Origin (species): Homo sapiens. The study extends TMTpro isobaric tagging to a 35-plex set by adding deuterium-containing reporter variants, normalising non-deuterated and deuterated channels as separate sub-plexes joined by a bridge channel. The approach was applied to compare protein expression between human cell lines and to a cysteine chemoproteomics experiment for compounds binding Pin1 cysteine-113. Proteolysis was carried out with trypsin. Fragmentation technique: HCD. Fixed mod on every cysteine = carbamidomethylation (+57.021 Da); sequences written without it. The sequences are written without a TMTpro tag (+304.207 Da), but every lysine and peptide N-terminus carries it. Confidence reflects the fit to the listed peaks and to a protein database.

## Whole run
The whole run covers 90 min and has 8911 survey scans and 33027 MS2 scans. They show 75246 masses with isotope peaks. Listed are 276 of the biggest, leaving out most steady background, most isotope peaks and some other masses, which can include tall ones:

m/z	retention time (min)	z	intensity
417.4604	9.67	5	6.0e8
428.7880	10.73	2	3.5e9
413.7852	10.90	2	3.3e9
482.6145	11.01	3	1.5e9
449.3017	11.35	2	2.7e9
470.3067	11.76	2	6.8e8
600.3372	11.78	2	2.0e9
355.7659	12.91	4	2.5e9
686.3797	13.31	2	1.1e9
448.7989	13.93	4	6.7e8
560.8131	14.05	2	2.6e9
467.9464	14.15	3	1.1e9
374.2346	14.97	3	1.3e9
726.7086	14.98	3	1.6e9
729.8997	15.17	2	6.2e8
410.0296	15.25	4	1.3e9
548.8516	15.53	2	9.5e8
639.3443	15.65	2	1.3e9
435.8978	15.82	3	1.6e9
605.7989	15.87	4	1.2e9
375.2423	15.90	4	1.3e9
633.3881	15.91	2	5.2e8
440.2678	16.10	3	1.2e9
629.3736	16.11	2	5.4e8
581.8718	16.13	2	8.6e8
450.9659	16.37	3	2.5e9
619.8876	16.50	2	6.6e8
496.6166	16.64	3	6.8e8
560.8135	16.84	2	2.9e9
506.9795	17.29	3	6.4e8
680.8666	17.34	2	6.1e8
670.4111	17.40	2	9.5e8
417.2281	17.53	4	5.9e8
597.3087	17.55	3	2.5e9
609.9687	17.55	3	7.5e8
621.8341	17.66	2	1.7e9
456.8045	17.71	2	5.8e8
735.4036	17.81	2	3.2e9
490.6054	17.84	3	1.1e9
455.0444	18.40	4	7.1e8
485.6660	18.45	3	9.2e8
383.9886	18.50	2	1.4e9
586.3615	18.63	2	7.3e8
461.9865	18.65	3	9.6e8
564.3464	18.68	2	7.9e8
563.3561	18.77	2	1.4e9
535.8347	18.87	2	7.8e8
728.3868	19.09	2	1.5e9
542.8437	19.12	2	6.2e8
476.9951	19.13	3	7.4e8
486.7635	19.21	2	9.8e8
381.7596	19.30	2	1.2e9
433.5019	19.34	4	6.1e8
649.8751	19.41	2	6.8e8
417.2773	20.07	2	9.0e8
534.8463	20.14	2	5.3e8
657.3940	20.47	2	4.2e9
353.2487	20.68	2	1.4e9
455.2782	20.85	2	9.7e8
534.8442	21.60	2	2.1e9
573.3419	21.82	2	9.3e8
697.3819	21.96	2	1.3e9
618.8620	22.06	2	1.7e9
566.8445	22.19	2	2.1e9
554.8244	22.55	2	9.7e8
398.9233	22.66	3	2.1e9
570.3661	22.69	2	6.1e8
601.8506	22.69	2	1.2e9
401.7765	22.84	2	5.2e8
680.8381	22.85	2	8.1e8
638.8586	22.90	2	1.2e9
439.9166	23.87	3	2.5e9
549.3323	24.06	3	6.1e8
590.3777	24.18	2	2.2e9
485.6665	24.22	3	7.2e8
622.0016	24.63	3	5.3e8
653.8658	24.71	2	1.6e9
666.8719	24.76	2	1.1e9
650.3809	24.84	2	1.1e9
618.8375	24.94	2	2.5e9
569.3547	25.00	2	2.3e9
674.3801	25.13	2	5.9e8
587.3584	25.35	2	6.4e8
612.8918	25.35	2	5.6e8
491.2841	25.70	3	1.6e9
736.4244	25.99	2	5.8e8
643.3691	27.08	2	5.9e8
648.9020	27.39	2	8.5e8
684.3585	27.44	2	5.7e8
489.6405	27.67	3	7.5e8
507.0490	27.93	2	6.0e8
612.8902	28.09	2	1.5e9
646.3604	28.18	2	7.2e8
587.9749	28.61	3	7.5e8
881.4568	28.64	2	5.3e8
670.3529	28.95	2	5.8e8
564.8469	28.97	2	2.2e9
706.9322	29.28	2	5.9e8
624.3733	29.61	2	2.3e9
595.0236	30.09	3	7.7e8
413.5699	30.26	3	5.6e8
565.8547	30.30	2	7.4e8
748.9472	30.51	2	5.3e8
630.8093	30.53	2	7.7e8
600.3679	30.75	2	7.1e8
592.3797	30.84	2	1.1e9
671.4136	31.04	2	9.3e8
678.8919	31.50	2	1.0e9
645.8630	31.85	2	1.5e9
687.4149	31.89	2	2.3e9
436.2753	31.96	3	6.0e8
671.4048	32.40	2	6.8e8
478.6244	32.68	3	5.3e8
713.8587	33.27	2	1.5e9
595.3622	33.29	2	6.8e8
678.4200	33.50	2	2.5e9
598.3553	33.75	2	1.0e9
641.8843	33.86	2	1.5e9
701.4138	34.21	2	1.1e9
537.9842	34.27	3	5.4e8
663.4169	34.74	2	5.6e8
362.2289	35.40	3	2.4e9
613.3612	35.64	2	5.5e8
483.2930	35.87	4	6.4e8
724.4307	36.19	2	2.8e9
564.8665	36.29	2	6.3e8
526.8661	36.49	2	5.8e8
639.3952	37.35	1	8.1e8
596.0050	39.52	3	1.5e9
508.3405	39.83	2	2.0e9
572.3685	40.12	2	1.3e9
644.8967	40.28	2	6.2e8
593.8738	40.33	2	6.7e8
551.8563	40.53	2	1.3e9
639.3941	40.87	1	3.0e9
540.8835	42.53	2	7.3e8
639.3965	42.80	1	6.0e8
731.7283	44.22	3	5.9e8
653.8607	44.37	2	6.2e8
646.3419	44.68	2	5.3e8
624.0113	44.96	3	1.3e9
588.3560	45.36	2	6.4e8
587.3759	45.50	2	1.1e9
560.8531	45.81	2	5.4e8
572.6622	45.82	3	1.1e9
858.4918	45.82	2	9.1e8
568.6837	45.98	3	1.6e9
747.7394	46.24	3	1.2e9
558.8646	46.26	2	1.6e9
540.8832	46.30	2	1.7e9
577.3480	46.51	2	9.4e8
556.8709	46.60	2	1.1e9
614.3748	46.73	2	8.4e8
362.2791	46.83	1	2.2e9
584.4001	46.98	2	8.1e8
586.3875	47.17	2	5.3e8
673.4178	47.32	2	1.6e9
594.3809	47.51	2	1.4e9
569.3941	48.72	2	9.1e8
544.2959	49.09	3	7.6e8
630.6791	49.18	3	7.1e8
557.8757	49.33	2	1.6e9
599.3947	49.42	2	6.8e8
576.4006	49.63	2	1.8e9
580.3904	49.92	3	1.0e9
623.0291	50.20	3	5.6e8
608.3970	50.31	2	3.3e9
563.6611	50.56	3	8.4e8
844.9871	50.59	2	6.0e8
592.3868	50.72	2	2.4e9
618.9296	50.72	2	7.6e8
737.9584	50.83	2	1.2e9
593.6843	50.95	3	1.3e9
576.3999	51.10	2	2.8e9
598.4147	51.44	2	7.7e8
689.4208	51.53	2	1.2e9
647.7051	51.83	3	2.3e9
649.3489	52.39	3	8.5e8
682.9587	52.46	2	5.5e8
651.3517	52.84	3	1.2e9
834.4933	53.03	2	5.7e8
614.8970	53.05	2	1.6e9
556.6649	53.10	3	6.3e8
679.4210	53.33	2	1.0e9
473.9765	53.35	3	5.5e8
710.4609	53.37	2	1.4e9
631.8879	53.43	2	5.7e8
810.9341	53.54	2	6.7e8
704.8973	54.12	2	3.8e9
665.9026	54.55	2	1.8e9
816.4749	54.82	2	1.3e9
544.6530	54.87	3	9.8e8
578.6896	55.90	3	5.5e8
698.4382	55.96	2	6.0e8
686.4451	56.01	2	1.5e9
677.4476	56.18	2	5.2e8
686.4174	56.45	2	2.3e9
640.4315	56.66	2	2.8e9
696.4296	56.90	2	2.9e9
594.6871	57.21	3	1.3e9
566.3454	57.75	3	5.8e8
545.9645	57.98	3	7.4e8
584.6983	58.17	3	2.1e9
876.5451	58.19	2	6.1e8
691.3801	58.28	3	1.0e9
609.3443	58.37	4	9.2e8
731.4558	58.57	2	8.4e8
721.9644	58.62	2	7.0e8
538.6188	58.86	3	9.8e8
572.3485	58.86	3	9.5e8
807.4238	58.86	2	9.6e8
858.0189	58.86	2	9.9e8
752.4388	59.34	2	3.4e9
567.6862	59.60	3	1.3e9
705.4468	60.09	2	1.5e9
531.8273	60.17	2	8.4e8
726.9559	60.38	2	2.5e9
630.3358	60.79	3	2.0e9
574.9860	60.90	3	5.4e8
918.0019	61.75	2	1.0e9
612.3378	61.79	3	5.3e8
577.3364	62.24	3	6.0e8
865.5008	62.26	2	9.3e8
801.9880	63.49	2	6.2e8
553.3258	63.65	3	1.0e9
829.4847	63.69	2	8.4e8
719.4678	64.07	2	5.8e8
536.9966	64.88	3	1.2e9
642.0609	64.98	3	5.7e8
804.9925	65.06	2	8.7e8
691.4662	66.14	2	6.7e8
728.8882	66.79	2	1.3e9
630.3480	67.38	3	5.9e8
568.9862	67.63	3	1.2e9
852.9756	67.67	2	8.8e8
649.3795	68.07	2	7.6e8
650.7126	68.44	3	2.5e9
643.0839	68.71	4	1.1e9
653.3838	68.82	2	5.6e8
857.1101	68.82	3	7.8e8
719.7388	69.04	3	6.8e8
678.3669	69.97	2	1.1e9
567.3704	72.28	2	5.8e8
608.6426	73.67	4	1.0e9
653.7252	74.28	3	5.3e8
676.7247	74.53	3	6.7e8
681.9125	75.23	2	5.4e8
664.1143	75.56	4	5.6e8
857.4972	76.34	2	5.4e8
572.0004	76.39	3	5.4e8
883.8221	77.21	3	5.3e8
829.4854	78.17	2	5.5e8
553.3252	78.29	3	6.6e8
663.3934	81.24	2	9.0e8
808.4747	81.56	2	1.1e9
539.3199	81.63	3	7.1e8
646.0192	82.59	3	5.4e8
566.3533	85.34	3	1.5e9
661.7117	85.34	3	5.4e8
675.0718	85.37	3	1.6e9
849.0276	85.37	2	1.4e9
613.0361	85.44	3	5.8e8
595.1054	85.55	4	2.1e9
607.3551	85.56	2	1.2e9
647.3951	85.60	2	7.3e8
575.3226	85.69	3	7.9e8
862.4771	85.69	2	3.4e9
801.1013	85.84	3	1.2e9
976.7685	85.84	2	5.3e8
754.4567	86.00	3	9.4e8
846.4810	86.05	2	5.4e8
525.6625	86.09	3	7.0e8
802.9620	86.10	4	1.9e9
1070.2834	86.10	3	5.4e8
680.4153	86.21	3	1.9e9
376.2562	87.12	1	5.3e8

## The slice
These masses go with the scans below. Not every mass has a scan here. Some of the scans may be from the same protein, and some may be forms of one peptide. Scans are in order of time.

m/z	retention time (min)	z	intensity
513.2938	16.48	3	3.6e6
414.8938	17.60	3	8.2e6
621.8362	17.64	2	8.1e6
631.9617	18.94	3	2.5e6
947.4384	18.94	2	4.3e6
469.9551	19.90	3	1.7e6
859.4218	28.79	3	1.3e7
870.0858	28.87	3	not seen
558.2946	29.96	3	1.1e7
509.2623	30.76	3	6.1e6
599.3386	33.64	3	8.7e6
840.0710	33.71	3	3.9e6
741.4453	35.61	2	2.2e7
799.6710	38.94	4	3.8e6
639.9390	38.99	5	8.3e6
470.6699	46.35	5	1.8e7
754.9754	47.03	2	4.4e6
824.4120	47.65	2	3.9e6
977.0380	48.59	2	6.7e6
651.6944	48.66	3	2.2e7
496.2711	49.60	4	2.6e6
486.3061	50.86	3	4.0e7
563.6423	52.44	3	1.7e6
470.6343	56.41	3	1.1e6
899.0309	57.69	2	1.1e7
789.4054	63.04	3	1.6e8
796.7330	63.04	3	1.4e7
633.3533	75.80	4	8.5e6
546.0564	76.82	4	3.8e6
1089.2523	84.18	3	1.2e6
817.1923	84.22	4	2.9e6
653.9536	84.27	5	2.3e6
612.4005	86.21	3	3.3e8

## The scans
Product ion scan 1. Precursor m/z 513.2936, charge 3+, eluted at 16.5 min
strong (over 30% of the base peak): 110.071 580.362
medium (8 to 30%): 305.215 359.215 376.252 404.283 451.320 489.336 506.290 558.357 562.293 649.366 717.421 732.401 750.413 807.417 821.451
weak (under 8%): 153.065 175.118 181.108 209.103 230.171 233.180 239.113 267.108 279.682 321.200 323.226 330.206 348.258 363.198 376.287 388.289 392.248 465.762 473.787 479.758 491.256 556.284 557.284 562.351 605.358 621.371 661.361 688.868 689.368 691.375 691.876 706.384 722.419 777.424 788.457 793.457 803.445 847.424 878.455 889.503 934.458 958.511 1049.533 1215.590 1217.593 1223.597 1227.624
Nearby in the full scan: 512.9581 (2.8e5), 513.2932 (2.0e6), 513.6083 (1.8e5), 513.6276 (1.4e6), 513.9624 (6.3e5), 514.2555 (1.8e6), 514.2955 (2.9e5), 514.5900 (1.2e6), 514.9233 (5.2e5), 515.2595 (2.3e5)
Annotated peaks: y1 451.320 | y2 580.362 | y3 717.421 | y3²⁺ 359.215 | y4 788.457 | y5 889.503 | y6 1049.533 | b1 376.252 | b2 489.336 | b3 649.366 | b4 750.413 | b5 821.451 | b6 958.511 | b6²⁺ 479.758 | y2-H2O 562.351 | b4-H2O 732.401 | b5-H2O 803.445 | a1 348.258 | a3 621.371 | a4 722.419 | a5 793.457 | internal-AH-CO 181.108 | internal-AH 209.103 | internal-HE-CO 239.113 | internal-HE 267.108 | imm. H 110.071 | whole tag 305.215
Candidates, best first:
  ALCTAHEK - 99%

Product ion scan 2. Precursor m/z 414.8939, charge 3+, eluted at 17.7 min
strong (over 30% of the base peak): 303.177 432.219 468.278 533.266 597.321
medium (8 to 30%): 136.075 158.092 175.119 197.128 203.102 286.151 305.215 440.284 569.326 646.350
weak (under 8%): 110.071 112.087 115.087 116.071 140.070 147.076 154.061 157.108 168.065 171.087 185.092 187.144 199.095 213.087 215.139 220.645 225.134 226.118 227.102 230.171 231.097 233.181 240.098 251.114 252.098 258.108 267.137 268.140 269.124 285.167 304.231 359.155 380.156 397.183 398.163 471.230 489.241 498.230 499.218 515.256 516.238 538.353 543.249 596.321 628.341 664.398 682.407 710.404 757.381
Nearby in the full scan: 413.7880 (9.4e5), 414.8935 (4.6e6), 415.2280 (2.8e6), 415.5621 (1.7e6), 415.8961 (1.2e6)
Annotated peaks: y1 175.119 | y2 303.177 | y3 432.219 | y4 533.266 | y4²⁺ 267.137 | y5 646.350 | b1 468.278 | b2 597.321 | b3 710.404 | y1-H2O 157.108 | y1-NH3 158.092 | y2-H2O 285.167 | y2-NH3 286.151 | y4-H2O 515.256 | y4-NH3 516.238 | y5-H2O 628.341 | y6-H2O 757.381 | a1 440.284 | a2 569.326 | a3 682.407 | internal-IT-CO 187.144 | internal-IT-H2O 197.128 | internal-TE-CO 203.102 | internal-TE-H2O 213.087 | internal-IT 215.139 | internal-TE 231.097 | internal-EQ-H2O 240.098 | internal-EQ 258.108 | internal-TEQ 359.155 | imm. R-NH3 112.087 | imm. Y 136.075 | whole tag 305.215
Candidates, best first:
  YEITEQR - 99%

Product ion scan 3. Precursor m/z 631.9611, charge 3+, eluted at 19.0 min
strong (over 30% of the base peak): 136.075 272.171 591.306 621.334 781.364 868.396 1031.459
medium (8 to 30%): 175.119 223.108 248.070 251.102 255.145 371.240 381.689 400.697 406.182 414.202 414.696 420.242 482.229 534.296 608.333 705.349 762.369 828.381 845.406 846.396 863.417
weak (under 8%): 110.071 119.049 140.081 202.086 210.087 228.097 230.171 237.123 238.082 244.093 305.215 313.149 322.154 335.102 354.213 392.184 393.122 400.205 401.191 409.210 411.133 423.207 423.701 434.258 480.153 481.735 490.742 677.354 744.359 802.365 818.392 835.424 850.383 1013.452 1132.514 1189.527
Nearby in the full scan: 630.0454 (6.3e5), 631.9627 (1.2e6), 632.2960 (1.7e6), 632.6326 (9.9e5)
Annotated peaks: y1 175.119 | y2 272.171 | y3 371.240 | y5 621.334 | y6 781.364 | y7 868.396 | y8 1031.459 | y9 1132.514 | y10 1189.527 | b1 420.242 | b3 591.306 | b4 705.349 | b5 762.369 | b6 863.417 | y2-NH3 255.145 | y3-NH3 354.213 | y7-H2O 850.383 | y8-H2O 1013.452 | b5-H2O 744.359 | b6-H2O 845.406 | b6-NH3 846.396 | a4 677.354 | a6 835.424 | internal-YS-CO 223.108 | internal-SC 248.070 | internal-YS 251.102 | internal-SCS 335.102 | internal-YSC-H2O 393.122 | internal-YSC 411.133 | imm. Y 136.075 | whole tag 305.215
Candidates, best first:
  DNGNGTYSCSYVPR - 99%

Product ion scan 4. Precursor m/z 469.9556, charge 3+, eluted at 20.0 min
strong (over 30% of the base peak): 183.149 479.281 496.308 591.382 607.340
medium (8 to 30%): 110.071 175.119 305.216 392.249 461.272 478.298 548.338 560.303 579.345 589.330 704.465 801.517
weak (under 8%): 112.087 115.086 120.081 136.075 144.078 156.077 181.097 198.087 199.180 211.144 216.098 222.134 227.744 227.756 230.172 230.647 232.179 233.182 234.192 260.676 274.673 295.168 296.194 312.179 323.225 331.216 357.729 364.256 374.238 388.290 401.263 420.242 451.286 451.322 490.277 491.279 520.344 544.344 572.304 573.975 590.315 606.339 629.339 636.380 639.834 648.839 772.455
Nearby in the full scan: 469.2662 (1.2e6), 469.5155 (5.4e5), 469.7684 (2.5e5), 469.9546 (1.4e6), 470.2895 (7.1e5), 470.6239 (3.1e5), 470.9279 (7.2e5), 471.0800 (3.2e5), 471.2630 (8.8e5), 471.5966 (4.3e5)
Annotated peaks: y1 451.322 | y2 520.344 | y2²⁺ 260.676 | y3 591.382 | y3²⁺ 296.194 | y4 704.465 | y5 801.517 | y5²⁺ 401.263 | b1 392.249 | b2 479.281 | b3 607.340 | b2-H2O 461.272 | b3-H2O 589.330 | b3-NH3 590.315 | a1 364.256 | a2 451.286 | a3 579.345 | internal-PL-CO 183.149 | internal-SQ-H2O 198.087 | internal-PL 211.144 | internal-SQ 216.098 | whole tag 305.216
Candidates, best first:
  SSQPLAS(-h2o)K - 90%

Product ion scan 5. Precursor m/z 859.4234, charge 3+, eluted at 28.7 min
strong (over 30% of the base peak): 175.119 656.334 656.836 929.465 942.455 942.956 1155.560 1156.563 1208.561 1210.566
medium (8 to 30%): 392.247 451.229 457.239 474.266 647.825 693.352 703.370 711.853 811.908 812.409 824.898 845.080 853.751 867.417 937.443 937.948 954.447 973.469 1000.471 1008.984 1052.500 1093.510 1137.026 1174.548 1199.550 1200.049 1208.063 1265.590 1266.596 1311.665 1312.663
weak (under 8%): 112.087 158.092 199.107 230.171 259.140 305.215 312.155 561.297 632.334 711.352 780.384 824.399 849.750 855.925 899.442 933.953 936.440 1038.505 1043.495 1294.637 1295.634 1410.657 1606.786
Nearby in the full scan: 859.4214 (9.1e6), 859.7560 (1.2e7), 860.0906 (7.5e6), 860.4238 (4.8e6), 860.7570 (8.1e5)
Annotated peaks: y1 175.119 | y4 474.266 | y5 561.297 | y6 632.334 | y7 703.370 | y9 929.465 | y11 1155.560 | y12 1311.665 | y12²⁺ 656.334 | y15²⁺ 811.908 | y18²⁺ 942.455 | b1 392.247 | b3 693.352 | b4 780.384 | b5 867.417 | b6 954.447 | b9 1265.590 | b10²⁺ 711.352 | b12²⁺ 824.399 | b14²⁺ 937.443 | y1-NH3 158.092 | y2-NH3 259.140 | y4-NH3 457.239 | y12-NH3 1294.637 | y12-NH3²⁺ 647.825 | b6-H2O 936.440 | b17-NH3²⁺ 1043.495 | p-NH3³⁺ 853.751 | internal-PT 199.107 | internal-PVD 312.155 | imm. R-NH3 112.087 | whole tag 305.215 | y12²⁺ M+1 656.836 | b10²⁺ M+1 711.853 | y15²⁺ M+1 812.409 | b14²⁺ M+1 937.948 | y11 M+1 1156.563 | b9 M+1 1266.596 | y12-NH3 M+1 1295.634 | y12 M+1 1312.663
Candidates, best first:
  SWDSSSPVDRPEPEAASPTTR - 99%

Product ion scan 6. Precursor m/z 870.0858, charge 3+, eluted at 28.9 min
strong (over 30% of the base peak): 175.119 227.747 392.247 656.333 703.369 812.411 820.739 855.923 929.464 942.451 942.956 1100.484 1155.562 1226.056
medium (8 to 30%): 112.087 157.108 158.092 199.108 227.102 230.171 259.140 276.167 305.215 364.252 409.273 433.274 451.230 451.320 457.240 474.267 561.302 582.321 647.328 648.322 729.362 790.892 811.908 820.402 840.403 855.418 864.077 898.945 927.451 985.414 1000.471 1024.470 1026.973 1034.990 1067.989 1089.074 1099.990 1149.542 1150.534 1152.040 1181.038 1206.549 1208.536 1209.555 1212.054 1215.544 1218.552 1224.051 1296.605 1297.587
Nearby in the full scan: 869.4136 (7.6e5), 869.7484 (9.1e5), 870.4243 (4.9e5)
Compared with scan 5, this peptide measures about 31.99 Da heavier. The peaks in common include that scan's y4, y5, y7, y9, y11, y12²⁺, y15²⁺ and y18²⁺. Shifted by that mass, divided by the ion's charge: that scan's b9 to 1297.587, b12²⁺ to 840.403.
Annotated peaks: y1 175.119 | y2 276.167 | y4 474.267 | y5 561.302 | y7 703.369 | y9 929.464 | y11 1155.562 | y12²⁺ 656.333 | y15²⁺ 811.908 | y16²⁺ 855.418 | y17²⁺ 898.945 | y18²⁺ 942.451 | b1 392.247 | b9 1297.587 | b12²⁺ 840.403 | b16²⁺ 1024.470 | b17²⁺ 1067.989 | y1-H2O 157.108 | y1-NH3 158.092 | y2-NH3 259.140 | y4-NH3 457.240 | y12-H2O²⁺ 647.328 | y20-H2O²⁺ 1099.990 | y20-NH3²⁺ 1100.484 | a1 364.252 | a2 582.321 | p-H2O³⁺ 864.077 | internal-PT 199.108 | internal-PE 227.102 | imm. R-NH3 112.087 | whole tag 305.215 | y15²⁺ M+1 812.411 | y16²⁺ M+1 855.923 | y18²⁺ M+1 942.956
Candidates, best first:
  SW(diox)DSSSPVDRPEPEAASPTTR - 85%
  something else - 15%

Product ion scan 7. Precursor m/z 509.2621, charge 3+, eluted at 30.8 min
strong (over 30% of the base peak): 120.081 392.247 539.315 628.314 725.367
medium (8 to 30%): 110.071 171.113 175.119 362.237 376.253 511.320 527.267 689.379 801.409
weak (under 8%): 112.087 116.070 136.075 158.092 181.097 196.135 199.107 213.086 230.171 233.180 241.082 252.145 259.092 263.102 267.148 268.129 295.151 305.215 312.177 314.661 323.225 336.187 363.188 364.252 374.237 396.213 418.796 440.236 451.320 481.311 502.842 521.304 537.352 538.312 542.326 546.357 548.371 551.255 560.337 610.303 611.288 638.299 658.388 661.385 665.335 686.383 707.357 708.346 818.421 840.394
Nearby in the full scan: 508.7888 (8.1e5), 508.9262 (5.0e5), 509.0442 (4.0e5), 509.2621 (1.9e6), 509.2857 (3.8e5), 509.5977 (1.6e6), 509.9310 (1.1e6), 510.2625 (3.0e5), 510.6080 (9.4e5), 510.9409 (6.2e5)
Annotated peaks: y1 175.119 | y2 312.177 | y3 440.236 | y4 527.267 | y5 628.314 | y5²⁺ 314.661 | y6 725.367 | y6²⁺ 363.188 | y7 840.394 | b1 392.247 | b2 539.315 | b3 686.383 | b4 801.409 | y1-NH3 158.092 | y2-NH3 295.151 | y5-H2O 610.303 | y5-NH3 611.288 | y6-H2O 707.357 | y6-NH3 708.346 | b2-H2O 521.304 | a1 364.252 | a2 511.320 | a3 658.388 | internal-PT-CO 171.113 | internal-PT-H2O 181.097 | internal-PT 199.107 | internal-DP 213.086 | internal-FD 263.102 | internal-PTSQH 551.255 | imm. H 110.071 | imm. R-NH3 112.087 | imm. F 120.081 | whole tag 305.215
Candidates, best first:
  SFFDPTSQHR - 99%

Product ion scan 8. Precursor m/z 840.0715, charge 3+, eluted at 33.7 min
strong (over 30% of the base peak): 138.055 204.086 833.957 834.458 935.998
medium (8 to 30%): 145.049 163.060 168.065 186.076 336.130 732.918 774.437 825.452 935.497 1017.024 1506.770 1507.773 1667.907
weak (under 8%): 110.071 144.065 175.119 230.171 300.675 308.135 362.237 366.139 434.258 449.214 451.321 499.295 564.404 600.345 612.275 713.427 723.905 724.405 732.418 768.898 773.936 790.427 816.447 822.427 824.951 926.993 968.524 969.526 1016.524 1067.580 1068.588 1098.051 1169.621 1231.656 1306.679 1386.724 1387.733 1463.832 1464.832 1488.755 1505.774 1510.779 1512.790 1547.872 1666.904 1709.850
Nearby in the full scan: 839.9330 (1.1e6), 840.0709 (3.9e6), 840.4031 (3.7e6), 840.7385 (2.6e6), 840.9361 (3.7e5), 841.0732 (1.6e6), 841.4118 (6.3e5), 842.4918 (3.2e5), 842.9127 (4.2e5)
Annotated peaks: y1 175.119 | b1 362.237 | b2 499.295 | b3 600.345 | b3²⁺ 300.675 | b4 713.427 | HexNAc fragment 138.055 | HexNAc fragment 144.065 | HexNAc-2H2O 168.065 | HexNAc-H2O 186.076 | HexNAc 204.086 | HexHexNAc 366.139 | Y0²⁺ 732.418 | Y1²⁺ 833.957 | Y2²⁺ 935.497 | Y3²⁺ 1016.524 | Y0 1463.832 | Y1 1666.904 | imm. H 110.071 | Y0 M+1 1464.832
Candidates, best first:
  GHTLTLN(HexNAc2Hex4)FTR - 90%

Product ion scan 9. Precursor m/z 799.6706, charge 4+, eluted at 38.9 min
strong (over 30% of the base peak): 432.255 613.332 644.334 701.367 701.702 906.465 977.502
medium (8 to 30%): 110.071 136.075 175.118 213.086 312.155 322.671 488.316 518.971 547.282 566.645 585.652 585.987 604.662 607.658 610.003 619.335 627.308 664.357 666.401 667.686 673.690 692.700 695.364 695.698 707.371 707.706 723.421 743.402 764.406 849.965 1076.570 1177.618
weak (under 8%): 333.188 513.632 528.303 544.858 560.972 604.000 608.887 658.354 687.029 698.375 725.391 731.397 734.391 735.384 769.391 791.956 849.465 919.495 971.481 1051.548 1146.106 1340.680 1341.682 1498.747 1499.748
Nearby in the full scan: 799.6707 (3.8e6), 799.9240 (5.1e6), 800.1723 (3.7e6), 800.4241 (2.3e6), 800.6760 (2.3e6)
Annotated peaks: y1 175.118 | y3 333.188 | y4 432.255 | y5 547.282 | y6 644.334 | y6²⁺ 322.671 | y7 743.402 | y8 906.465 | y9 977.502 | y10 1076.570 | y11 1177.618 | y12 1340.680 | y14 1498.747 | b3²⁺ 488.316 | b4²⁺ 544.858 | b5²⁺ 608.887 | b6²⁺ 666.401 | b7²⁺ 723.421 | b8²⁺ 791.956 | b8³⁺ 528.303 | b9²⁺ 849.465 | b9³⁺ 566.645 | b10³⁺ 585.652 | b11³⁺ 619.335 | b12³⁺ 673.690 | b13³⁺ 707.371 | y6-NH3 627.308 | y7-H2O 725.391 | b11-H2O²⁺ 919.495 | b13-H2O²⁺ 1051.548 | internal-PD 213.086 | internal-VPD 312.155 | imm. H 110.071 | imm. Y 136.075 | b10³⁺ M+1 585.987 | b13³⁺ M+1 707.706 | b9²⁺ M+1 849.965 | y12 M+1 1341.682 | y14 M+1 1499.748
Candidates, best first:
  KTHIQDNHDGTYTVAYVPDVTGR - 99%

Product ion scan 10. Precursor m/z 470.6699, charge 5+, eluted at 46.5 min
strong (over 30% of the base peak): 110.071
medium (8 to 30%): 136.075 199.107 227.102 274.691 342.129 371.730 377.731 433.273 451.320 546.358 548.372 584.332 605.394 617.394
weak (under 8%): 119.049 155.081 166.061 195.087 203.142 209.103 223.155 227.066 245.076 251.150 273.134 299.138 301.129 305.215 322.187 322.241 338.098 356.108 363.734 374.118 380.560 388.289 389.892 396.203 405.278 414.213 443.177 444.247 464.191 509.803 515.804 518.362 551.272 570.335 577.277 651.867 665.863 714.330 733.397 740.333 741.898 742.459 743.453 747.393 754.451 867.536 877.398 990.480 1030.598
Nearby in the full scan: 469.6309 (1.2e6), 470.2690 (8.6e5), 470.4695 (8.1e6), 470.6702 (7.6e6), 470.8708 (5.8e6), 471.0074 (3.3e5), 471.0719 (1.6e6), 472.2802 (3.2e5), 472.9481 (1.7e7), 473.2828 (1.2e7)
Annotated peaks: y1 451.320 | y2 548.372 | y2²⁺ 274.691 | y3 605.394 | y4 742.459 | y4²⁺ 371.730 | y6²⁺ 509.803 | b1 433.273 | b2 546.358 | b3 617.394 | b4 754.451 | b4²⁺ 377.731 | b5 867.536 | b6 1030.598 | b6²⁺ 515.804 | b7²⁺ 584.332 | b7³⁺ 389.892 | b8²⁺ 665.863 | b8³⁺ 444.247 | b9²⁺ 747.393 | a1 405.278 | a2 518.362 | internal-GP 155.081 | internal-HG 195.087 | internal-AH 209.103 | internal-HI-CO 223.155 | internal-HI 251.150 | internal-YH-CO 273.134 | internal-YH 301.129 | internal-LAH 322.187 | internal-HIY 414.213 | internal-YHY 464.191 | internal-HIYH 551.272 | internal-IYHY 577.277 | imm. H 110.071 | imm. Y 136.075 | whole tag 305.215
Candidates, best first:
  QLAHIYHYYIHGPK selected as M+1 - 99%

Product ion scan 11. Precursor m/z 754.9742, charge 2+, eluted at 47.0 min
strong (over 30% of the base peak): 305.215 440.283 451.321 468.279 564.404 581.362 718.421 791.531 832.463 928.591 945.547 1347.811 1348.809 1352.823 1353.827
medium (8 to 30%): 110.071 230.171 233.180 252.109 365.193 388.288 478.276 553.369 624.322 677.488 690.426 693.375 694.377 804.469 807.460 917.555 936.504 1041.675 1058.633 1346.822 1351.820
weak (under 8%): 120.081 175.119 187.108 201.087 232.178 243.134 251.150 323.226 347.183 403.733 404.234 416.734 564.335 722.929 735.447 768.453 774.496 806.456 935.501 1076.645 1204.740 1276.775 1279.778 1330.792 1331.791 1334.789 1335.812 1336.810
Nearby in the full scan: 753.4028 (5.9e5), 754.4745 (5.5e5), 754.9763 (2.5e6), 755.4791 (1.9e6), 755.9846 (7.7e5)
Annotated peaks: y1 451.321 | y2 564.404 | y3 677.488 | y4 791.531 | y5 928.591 | y6 1041.675 | b1 468.279 | b2 581.362 | b3 718.421 | b4 832.463 | b4²⁺ 416.734 | b5 945.547 | b6 1058.633 | a1 440.283 | a2 553.369 | a3 690.426 | a4 804.469 | a5 917.555 | internal-IH 251.150 | internal-HN 252.109 | internal-IHN 365.193 | internal-IHNL 478.276 | imm. H 110.071 | whole tag 305.215
Candidates, best first:
  YIHNLLK - 99%

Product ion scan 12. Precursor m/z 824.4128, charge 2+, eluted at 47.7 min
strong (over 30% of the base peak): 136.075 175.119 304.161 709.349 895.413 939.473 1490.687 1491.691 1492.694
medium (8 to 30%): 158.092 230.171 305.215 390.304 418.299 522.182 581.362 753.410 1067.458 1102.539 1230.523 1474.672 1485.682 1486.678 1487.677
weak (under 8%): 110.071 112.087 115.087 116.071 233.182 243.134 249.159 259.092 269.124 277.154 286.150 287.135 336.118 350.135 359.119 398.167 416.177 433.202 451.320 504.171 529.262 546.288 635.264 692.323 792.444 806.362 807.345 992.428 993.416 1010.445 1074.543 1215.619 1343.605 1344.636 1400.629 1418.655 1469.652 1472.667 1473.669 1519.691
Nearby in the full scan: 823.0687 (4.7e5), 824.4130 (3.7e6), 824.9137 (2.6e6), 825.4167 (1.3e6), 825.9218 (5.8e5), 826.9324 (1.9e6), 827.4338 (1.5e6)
Annotated peaks: y1 175.119 | y2 304.161 | y3 433.202 | y4 546.288 | y5 709.349 | y7 895.413 | y8 1010.445 | y9 1067.458 | y10 1230.523 | b1 418.299 | b2 581.362 | b4 753.410 | b6 939.473 | b7 1102.539 | b8 1215.619 | y1-NH3 158.092 | y2-H2O 286.150 | y2-NH3 287.135 | y3-NH3 416.177 | y4-NH3 529.262 | y5-NH3 692.323 | y6-H2O 806.362 | y6-NH3 807.345 | y8-H2O 992.428 | y8-NH3 993.416 | a1 390.304 | a7 1074.543 | internal-LE 243.134 | internal-YL-CO 249.159 | internal-EE 259.092 | internal-YL 277.154 | internal-YGD 336.118 | internal-ADY 350.135 | internal-GDAD 359.119 | imm. R-NH3 112.087 | imm. Y 136.075 | whole tag 305.215
Candidates, best first:
  LYGDADYLEER - 99%

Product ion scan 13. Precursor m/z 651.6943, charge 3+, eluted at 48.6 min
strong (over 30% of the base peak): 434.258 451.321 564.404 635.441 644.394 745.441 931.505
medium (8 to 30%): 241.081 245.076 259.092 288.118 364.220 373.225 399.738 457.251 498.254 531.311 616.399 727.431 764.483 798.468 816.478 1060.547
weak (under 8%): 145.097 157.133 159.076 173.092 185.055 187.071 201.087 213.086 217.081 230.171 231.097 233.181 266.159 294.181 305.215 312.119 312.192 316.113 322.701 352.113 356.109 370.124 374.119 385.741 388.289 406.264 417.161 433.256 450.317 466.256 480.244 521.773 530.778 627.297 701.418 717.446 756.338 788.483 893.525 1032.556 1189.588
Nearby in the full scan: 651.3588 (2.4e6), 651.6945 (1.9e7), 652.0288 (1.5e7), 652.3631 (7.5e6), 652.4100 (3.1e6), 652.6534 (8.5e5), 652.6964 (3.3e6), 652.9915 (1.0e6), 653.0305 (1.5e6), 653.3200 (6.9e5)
Annotated peaks: y1 451.321 | y2 564.404 | y3 635.441 | y4 764.483 | y5 893.525 | b1 434.258 | b2 531.311 | b3 644.394 | b4 745.441 | b5 816.478 | b6 931.505 | b7 1060.547 | b8 1189.588 | b4-H2O 727.431 | b5-H2O 798.468 | a1 406.264 | a3 616.399 | a4 717.446 | a5 788.483 | a7 1032.556 | internal-TA-CO 145.097 | internal-AD-CO 159.076 | internal-TA 173.092 | internal-AD 187.071 | internal-EA 201.087 | internal-DE-CO 217.081 | internal-EE-CO 231.097 | internal-EE-H2O 241.081 | internal-DE 245.076 | internal-EE 259.092 | internal-TAD 288.118 | internal-PLT-H2O 294.181 | internal-PLT 312.192 | internal-ADE 316.113 | internal-DEE-H2O 356.109 | internal-DEE 374.119 | internal-TADE 417.161 | internal-PLTAD 498.254 | internal-PLTADE 627.297 | whole tag 305.215
Candidates, best first:
  EPLTADEEEALK - 99%

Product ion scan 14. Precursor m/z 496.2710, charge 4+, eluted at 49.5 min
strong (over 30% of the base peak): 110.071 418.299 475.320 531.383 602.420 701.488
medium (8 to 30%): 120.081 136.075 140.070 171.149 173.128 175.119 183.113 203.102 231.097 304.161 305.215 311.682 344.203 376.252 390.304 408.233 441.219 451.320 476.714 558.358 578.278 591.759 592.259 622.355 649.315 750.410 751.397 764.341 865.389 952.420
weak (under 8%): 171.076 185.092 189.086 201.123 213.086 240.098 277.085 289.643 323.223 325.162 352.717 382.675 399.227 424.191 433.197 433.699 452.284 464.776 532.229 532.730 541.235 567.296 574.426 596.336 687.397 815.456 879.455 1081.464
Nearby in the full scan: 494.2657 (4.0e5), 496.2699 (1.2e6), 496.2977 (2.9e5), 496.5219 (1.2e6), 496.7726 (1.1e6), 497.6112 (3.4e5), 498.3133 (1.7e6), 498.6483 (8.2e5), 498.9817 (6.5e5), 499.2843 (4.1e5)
Annotated peaks: y1 175.119 | y2 304.161 | y3 441.219 | y4 578.278 | y4²⁺ 289.643 | y5 649.315 | y5²⁺ 325.162 | y6 764.341 | y6²⁺ 382.675 | y7 865.389 | y7²⁺ 433.197 | y8 952.420 | y8²⁺ 476.714 | y9 1081.464 | y9²⁺ 541.235 | y10²⁺ 591.759 | b1 418.299 | b2 531.383 | b3 602.420 | b4 701.488 | y3-NH3 424.191 | y9-H2O²⁺ 532.229 | a1 390.304 | a3 574.426 | internal-ST-H2O 171.076 | internal-VT-CO 173.128 | internal-VT-H2O 183.113 | internal-ST 189.086 | internal-VT 201.123 | internal-TE-CO 203.102 | internal-TE-H2O 213.086 | internal-TE 231.097 | imm. H 110.071 | whole tag 305.215 | y9-H2O²⁺ M+1 532.730 | y10²⁺ M+1 592.259
Candidates, best first:
  LLAVVTESTDAHHER - 99%

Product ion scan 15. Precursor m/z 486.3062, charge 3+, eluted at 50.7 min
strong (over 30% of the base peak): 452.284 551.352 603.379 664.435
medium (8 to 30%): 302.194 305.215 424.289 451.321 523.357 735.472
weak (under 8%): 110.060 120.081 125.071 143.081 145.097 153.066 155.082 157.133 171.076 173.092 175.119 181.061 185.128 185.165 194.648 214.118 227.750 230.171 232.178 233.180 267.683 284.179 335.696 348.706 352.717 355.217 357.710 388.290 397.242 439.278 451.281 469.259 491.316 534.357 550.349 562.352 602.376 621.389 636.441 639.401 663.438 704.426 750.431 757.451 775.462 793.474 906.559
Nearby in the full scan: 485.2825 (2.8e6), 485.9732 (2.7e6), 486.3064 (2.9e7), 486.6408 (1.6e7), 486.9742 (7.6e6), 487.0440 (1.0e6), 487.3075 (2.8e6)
Annotated peaks: y1 451.321 | y2 534.357 | y2²⁺ 267.683 | y3 621.389 | y5 793.474 | y5²⁺ 397.242 | y6 906.559 | b1 452.284 | b2 551.352 | b3 664.435 | b4 735.472 | y3-H2O 603.379 | y3-H2O²⁺ 302.194 | y4-H2O 704.426 | y4-H2O²⁺ 352.717 | y5-H2O 775.462 | a1 424.289 | a2 523.357 | a3 636.441 | internal-ST(-h2o)-CO 143.081 | internal-AT-CO 145.097 | internal-ST(-h2o)-H2O 153.066 | internal-AT-H2O 155.082 | internal-IA-CO 157.133 | internal-ST(-h2o) 171.076 | internal-AT 173.092 | internal-IA 185.128 | imm. F 120.081 | whole tag 305.215
Candidates, best first:
  FVIATST(-h2o)K - 45%
  FVIAT(-h2o)STK - 40%
  something else - 15%
These differ only in where the modification sits.

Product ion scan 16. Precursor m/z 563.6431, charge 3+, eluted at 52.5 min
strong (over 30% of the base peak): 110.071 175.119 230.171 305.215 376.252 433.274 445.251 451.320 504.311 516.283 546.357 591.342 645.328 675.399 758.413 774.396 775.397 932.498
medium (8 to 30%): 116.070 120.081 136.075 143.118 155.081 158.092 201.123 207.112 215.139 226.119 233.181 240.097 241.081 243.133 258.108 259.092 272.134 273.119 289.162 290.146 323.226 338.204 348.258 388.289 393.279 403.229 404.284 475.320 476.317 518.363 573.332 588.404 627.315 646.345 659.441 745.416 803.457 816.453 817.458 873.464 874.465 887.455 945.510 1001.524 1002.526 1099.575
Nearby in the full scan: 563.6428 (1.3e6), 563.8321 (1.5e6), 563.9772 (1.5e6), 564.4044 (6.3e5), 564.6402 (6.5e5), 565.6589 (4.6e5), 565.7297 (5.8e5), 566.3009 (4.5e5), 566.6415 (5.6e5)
Annotated peaks: y1 175.119 | y2 290.146 | y3 403.229 | y6 774.396 | y7 873.464 | y9 1001.524 | b1 376.252 | b2 504.311 | b3 591.342 | b5 745.416 | b6 816.453 | y1-NH3 158.092 | y2-H2O 272.134 | y2-NH3 273.119 | b3-H2O 573.332 | a1 348.258 | a2 476.317 | internal-PGA 226.119 | whole tag 305.215 | y6 M+1 775.397
Candidates, best first:
  AQSPGAVEEILDR - 99%

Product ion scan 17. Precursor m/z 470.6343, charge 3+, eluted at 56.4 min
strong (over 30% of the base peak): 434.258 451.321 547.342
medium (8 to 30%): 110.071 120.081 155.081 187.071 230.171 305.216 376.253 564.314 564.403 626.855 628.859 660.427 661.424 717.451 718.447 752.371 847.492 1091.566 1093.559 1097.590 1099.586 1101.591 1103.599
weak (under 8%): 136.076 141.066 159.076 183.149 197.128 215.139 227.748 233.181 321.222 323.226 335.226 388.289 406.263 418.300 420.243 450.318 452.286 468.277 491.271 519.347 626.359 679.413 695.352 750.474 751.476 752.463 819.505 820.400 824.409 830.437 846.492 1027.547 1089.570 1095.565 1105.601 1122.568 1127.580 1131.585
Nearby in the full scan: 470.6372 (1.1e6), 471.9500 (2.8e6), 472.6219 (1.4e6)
Annotated peaks: y1 451.321 | y2 564.403 | y4 750.474 | b1 434.258 | b2 547.342 | b3 660.427 | b4 717.451 | b5 846.492 | a1 406.263 | a2 519.347 | whole tag 305.216
Candidates, best first:
  EILGEIK - 80%
  ELLGEIK - 10%
Mass alone cannot separate the I and L versions.

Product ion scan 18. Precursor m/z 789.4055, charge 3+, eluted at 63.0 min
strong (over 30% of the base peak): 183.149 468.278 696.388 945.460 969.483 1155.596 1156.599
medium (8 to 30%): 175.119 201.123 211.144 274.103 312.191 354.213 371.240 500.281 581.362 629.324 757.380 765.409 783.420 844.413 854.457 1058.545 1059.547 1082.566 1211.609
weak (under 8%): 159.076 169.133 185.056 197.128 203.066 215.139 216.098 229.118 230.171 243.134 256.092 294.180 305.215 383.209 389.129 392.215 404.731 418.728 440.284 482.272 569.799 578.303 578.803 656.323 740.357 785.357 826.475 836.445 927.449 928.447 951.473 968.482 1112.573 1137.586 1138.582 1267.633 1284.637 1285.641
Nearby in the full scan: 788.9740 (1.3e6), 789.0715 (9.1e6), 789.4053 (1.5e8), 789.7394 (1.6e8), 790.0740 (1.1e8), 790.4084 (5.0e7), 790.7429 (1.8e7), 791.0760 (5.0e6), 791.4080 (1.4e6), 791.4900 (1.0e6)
Annotated peaks: y1 175.119 | y3 371.240 | y4 500.281 | y5 629.324 | y6 757.380 | y7 844.413 | y8 945.460 | y9 1058.545 | y10 1155.596 | y10²⁺ 578.303 | y11 1284.637 | b1 468.278 | b2 581.362 | b3 696.388 | b4 783.420 | b5 854.457 | b6 969.483 | b7 1082.566 | b8 1211.609 | y3-NH3 354.213 | y4-H2O 482.272 | y6-NH3 740.357 | y8-H2O 927.449 | y10-H2O 1137.586 | y10-NH3 1138.582 | b4-H2O 765.409 | b5-H2O 836.445 | b6-H2O 951.473 | a1 440.284 | internal-SA 159.076 | internal-PV-CO 169.133 | internal-PI-CO 183.149 | internal-DS-H2O 185.056 | internal-PV 197.128 | internal-ID-CO 201.123 | internal-DS 203.066 | internal-PI 211.144 | internal-IT 215.139 | internal-SQ 216.098 | internal-ID 229.118 | internal-LE 243.134 | internal-DSA-H2O 256.092 | internal-DSA 274.103 | internal-PIT-H2O 294.180 | internal-PIT 312.191 | internal-DSAD 389.129 | internal-PITSQE 656.323 | whole tag 305.215 | y10²⁺ M+1 578.803 | y9 M+1 1059.547 | y10 M+1 1156.599 | y11 M+1 1285.641
Candidates, best first:
  YIDSADLEPITSQEEPVR - 99%

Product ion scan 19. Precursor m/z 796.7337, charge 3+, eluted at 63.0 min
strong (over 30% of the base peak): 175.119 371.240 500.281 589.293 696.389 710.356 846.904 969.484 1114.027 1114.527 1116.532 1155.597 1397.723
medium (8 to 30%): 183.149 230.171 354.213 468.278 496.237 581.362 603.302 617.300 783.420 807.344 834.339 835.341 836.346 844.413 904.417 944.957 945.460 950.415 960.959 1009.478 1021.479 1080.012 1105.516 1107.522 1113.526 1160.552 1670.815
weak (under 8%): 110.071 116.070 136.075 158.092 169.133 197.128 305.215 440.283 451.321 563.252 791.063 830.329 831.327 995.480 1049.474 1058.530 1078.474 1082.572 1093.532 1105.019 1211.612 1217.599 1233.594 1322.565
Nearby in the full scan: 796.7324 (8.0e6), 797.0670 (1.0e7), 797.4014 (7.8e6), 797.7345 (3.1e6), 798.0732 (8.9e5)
Annotated peaks: nothing assigned
Candidates, best first: no reliable match

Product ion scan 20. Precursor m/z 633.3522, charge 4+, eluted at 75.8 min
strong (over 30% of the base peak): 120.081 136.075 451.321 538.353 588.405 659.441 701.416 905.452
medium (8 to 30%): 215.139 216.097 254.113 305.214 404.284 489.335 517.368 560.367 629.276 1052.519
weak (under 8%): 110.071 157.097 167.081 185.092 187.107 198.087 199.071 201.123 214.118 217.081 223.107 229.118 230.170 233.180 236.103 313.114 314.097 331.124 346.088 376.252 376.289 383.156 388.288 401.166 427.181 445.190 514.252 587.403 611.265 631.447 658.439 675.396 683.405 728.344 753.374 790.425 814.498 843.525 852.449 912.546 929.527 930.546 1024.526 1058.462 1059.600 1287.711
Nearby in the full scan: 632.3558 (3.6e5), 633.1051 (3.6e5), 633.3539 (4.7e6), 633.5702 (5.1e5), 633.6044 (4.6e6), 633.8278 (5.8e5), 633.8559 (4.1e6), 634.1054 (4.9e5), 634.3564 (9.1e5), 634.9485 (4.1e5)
Annotated peaks: y1 451.321 | y2 538.353 | y3 701.416 | y4 814.498 | y5 929.527 | b1 404.284 | b2 517.368 | b3 588.405 | b4 659.441 | b6 843.525 | b8 1059.600 | b10 1287.711 | y3-H2O 683.405 | b7-H2O 912.546 | a1 376.289 | a4 631.447 | internal-PS-CO 157.097 | internal-PS-H2O 167.081 | internal-PS 185.092 | internal-NT-H2O 198.087 | internal-SE-H2O 199.071 | internal-LD-CO 201.123 | internal-VN 214.118 | internal-NT 216.097 | internal-SE 217.081 | internal-LD 229.118 | internal-NTD-H2O 313.114 | internal-NTD 331.124 | internal-PSSE 401.166 | internal-SELD 445.190 | internal-PSSEL 514.252 | internal-PSSELD 629.276 | imm. Y 136.075 | whole tag 305.214
Candidates, best first:
  VLAAPSSELDVNTDIYSK - 99%

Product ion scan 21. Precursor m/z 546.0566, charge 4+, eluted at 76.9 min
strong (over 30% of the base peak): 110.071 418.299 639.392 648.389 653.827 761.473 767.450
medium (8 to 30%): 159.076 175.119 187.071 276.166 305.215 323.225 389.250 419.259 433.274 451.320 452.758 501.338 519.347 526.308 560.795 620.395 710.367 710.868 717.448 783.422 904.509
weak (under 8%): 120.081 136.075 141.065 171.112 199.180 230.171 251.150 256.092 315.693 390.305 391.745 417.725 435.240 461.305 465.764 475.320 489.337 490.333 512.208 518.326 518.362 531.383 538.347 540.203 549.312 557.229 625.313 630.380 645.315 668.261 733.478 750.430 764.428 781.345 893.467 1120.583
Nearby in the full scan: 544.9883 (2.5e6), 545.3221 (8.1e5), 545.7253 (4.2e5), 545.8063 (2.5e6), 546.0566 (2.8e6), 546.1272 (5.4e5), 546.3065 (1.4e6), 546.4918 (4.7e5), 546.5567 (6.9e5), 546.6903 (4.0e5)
Annotated peaks: y1 175.119 | y2 276.166 | y3 389.250 | y4 526.308 | y5 639.392 | y6 767.450 | y7 904.509 | y7²⁺ 452.758 | y9 1120.583 | y9²⁺ 560.795 | y10²⁺ 625.313 | y11²⁺ 653.827 | y12²⁺ 710.367 | b1 418.299 | b2 519.347 | b3 648.389 | b4 761.473 | y6-NH3 750.430 | y11-NH3²⁺ 645.315 | b2-H2O 501.338 | b3-H2O 630.380 | a1 390.305 | a3 620.395 | a4 733.478 | internal-GE-CO 159.076 | internal-LG 171.112 | internal-GE 187.071 | internal-LH 251.150 | imm. H 110.071 | whole tag 305.215 | y12²⁺ M+1 710.868
Candidates, best first:
  LTELLGESEHQLHLTR selected as M+1 - 99%

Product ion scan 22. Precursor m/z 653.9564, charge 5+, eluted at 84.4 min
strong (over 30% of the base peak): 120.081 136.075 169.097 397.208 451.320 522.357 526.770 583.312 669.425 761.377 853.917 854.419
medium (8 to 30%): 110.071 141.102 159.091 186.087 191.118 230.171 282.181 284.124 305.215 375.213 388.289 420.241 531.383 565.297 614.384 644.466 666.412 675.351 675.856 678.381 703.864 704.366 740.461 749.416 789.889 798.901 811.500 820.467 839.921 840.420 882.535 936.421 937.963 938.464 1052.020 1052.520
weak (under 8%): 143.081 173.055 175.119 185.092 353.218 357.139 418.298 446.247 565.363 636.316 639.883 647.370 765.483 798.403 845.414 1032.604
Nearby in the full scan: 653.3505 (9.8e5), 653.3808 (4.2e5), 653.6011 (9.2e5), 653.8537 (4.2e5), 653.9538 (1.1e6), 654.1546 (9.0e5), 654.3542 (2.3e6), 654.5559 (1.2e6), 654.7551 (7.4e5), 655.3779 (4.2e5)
Annotated peaks: y1 451.320 | y2 522.357 | y3 669.425 | y4 740.461 | y5 811.500 | y6 882.535 | b1 420.241 | b6²⁺ 526.770 | b9²⁺ 675.351 | b10²⁺ 703.864 | b11²⁺ 761.377 | b12²⁺ 789.889 | b13²⁺ 853.917 | b15²⁺ 937.963 | b17²⁺ 1052.020 | b2-H2O 565.297 | internal-PA-CO 141.102 | internal-AA 143.081 | internal-PA 169.097 | internal-GD 173.055 | internal-PS 185.092 | internal-GQ 186.087 | internal-PAL 282.181 | internal-DPA 284.124 | internal-PAIA 353.218 | internal-PSGD 357.139 | internal-PALD 397.208 | imm. F 120.081 | imm. Y 136.075 | whole tag 305.215 | b9²⁺ M+1 675.856 | b10²⁺ M+1 704.366 | b13²⁺ M+1 854.419 | b15²⁺ M+1 938.464
Candidates, best first:
  DYTRPDLPSGDGQPALDPAIAAAFAK - 99%

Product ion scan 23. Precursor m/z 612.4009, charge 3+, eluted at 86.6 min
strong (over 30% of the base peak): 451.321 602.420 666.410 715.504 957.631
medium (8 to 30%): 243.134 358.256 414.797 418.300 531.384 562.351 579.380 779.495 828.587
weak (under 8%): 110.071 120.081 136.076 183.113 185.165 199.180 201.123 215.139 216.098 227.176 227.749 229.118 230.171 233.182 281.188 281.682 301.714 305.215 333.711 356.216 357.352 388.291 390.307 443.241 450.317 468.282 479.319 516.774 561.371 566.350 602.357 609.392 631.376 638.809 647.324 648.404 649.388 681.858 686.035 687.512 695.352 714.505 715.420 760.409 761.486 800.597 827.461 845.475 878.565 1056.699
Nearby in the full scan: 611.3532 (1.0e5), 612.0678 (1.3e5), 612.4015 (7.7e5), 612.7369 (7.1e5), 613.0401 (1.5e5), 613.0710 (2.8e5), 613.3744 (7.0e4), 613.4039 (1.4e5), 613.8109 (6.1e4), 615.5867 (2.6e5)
Annotated peaks: y1 451.321 | y2 579.380 | y3 666.410 | y3²⁺ 333.711 | y4 779.495 | y5 878.565 | b1 418.300 | b2 531.384 | b3 602.420 | b4 715.504 | b5 828.587 | b6 957.631 | b7 1056.699 | y2-H2O 561.371 | y2-NH3 562.351 | y2-NH3²⁺ 281.682 | y3-H2O 648.404 | y3-NH3 649.388 | y4-H2O 761.486 | a1 390.307 | a4 687.512 | a5 800.597 | internal-LS-H2O 183.113 | internal-LL-CO 199.180 | internal-LS 201.123 | internal-LE-CO 215.139 | internal-SQ 216.098 | internal-LL 227.176 | internal-EV 229.118 | internal-LE 243.134 | internal-LLE 356.216 | whole tag 305.215
Candidates, best first:
  LIALLEVLSQK - 99%

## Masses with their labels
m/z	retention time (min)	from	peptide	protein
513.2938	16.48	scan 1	ALCTAHEK	ZC3HC1
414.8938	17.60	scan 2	YEITEQR	RPL6
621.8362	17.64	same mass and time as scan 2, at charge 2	YEITEQR	RPL6
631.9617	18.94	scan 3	DNGNGTYSCSYVPR	FLNA
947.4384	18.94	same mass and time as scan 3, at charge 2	DNGNGTYSCSYVPR	FLNA
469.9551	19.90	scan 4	SSQPLAS(-h2o)K	HMGA1
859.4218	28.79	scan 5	SWDSSSPVDRPEPEAASPTTR	ZC3HC1
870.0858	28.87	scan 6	SW(diox)DSSSPVDRPEPEAASPTTR	ZC3HC1
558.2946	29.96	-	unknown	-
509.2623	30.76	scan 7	SFFDPTSQHR	ZC3HC1
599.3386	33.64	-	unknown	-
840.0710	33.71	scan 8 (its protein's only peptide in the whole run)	GHTLTLN(HexNAc2Hex4)FTR	LAMP1 (rests on one peptide)
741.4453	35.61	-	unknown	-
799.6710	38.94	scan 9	KTHIQDNHDGTYTVAYVPDVTGR	FLNA
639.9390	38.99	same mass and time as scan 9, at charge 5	KTHIQDNHDGTYTVAYVPDVTGR	FLNA
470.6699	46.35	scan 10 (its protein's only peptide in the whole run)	QLAHIYHYYIHGPK selected as M+1	SMCHD1 (rests on one peptide)
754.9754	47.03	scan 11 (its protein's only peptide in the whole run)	YIHNLLK	NSRP1 (rests on one peptide)
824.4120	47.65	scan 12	LYGDADYLEER	CTPS1
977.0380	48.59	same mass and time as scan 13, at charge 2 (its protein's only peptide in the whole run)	EPLTADEEEALK	BAZ1A (rests on one peptide)
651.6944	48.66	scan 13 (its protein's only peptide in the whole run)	EPLTADEEEALK	BAZ1A (rests on one peptide)
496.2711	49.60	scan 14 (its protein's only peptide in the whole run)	LLAVVTESTDAHHER	EMC1 (rests on one peptide)
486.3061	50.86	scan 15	FVIATST(-h2o)K (site uncertain)	RPL6
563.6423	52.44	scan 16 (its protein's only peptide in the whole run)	AQSPGAVEEILDR	BET1L (rests on one peptide)
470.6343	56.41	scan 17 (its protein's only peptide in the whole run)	EILGEIK (I or L uncertain)	ITCH (or a close relative) (rests on one peptide)
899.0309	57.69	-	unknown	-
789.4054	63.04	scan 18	YIDSADLEPITSQEEPVR	CTPS1
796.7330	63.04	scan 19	unknown	-
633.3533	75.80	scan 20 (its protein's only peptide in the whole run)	VLAAPSSELDVNTDIYSK	NTSR1 (rests on one peptide)
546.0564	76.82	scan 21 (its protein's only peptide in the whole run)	LTELLGESEHQLHLTR selected as M+1	SDCCAG8 (rests on one peptide)
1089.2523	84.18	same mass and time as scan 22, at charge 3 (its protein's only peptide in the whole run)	DYTRPDLPSGDGQPALDPAIAAAFAK	PTBP2 (rests on one peptide)
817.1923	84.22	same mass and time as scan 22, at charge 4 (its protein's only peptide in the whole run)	DYTRPDLPSGDGQPALDPAIAAAFAK	PTBP2 (rests on one peptide)
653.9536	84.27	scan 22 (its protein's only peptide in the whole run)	DYTRPDLPSGDGQPALDPAIAAAFAK	PTBP2 (rests on one peptide)
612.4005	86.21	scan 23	LIALLEVLSQK	FLNA (or a close relative)

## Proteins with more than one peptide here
- Scans 1, 5, 6 and 7: 3 peptides of Zinc finger C3HC-type protein 1 (ZC3HC1, Q86WB0). These scans cover residues 147-154, 354-374 and 417-426 of its 502 residues.
- Scans 2 and 15: 2 peptides of Large ribosomal subunit protein eL6 (RPL6, Q02878). These scans cover residues 193-200 and 240-246 of its 288 residues.
- Scans 3, 9 and 23: 3 peptides of Filamin-A (FLNA, P21333). These scans cover residues 77-87, 725-738 and 1593-1615 of its 2647 residues. 1 of the peptides could also come from a close relative.
- Scans 12 and 18: 2 peptides of CTP synthase 1 (CTPS1, P17812). These scans cover residues 336-353 and 467-477 of its 591 residues.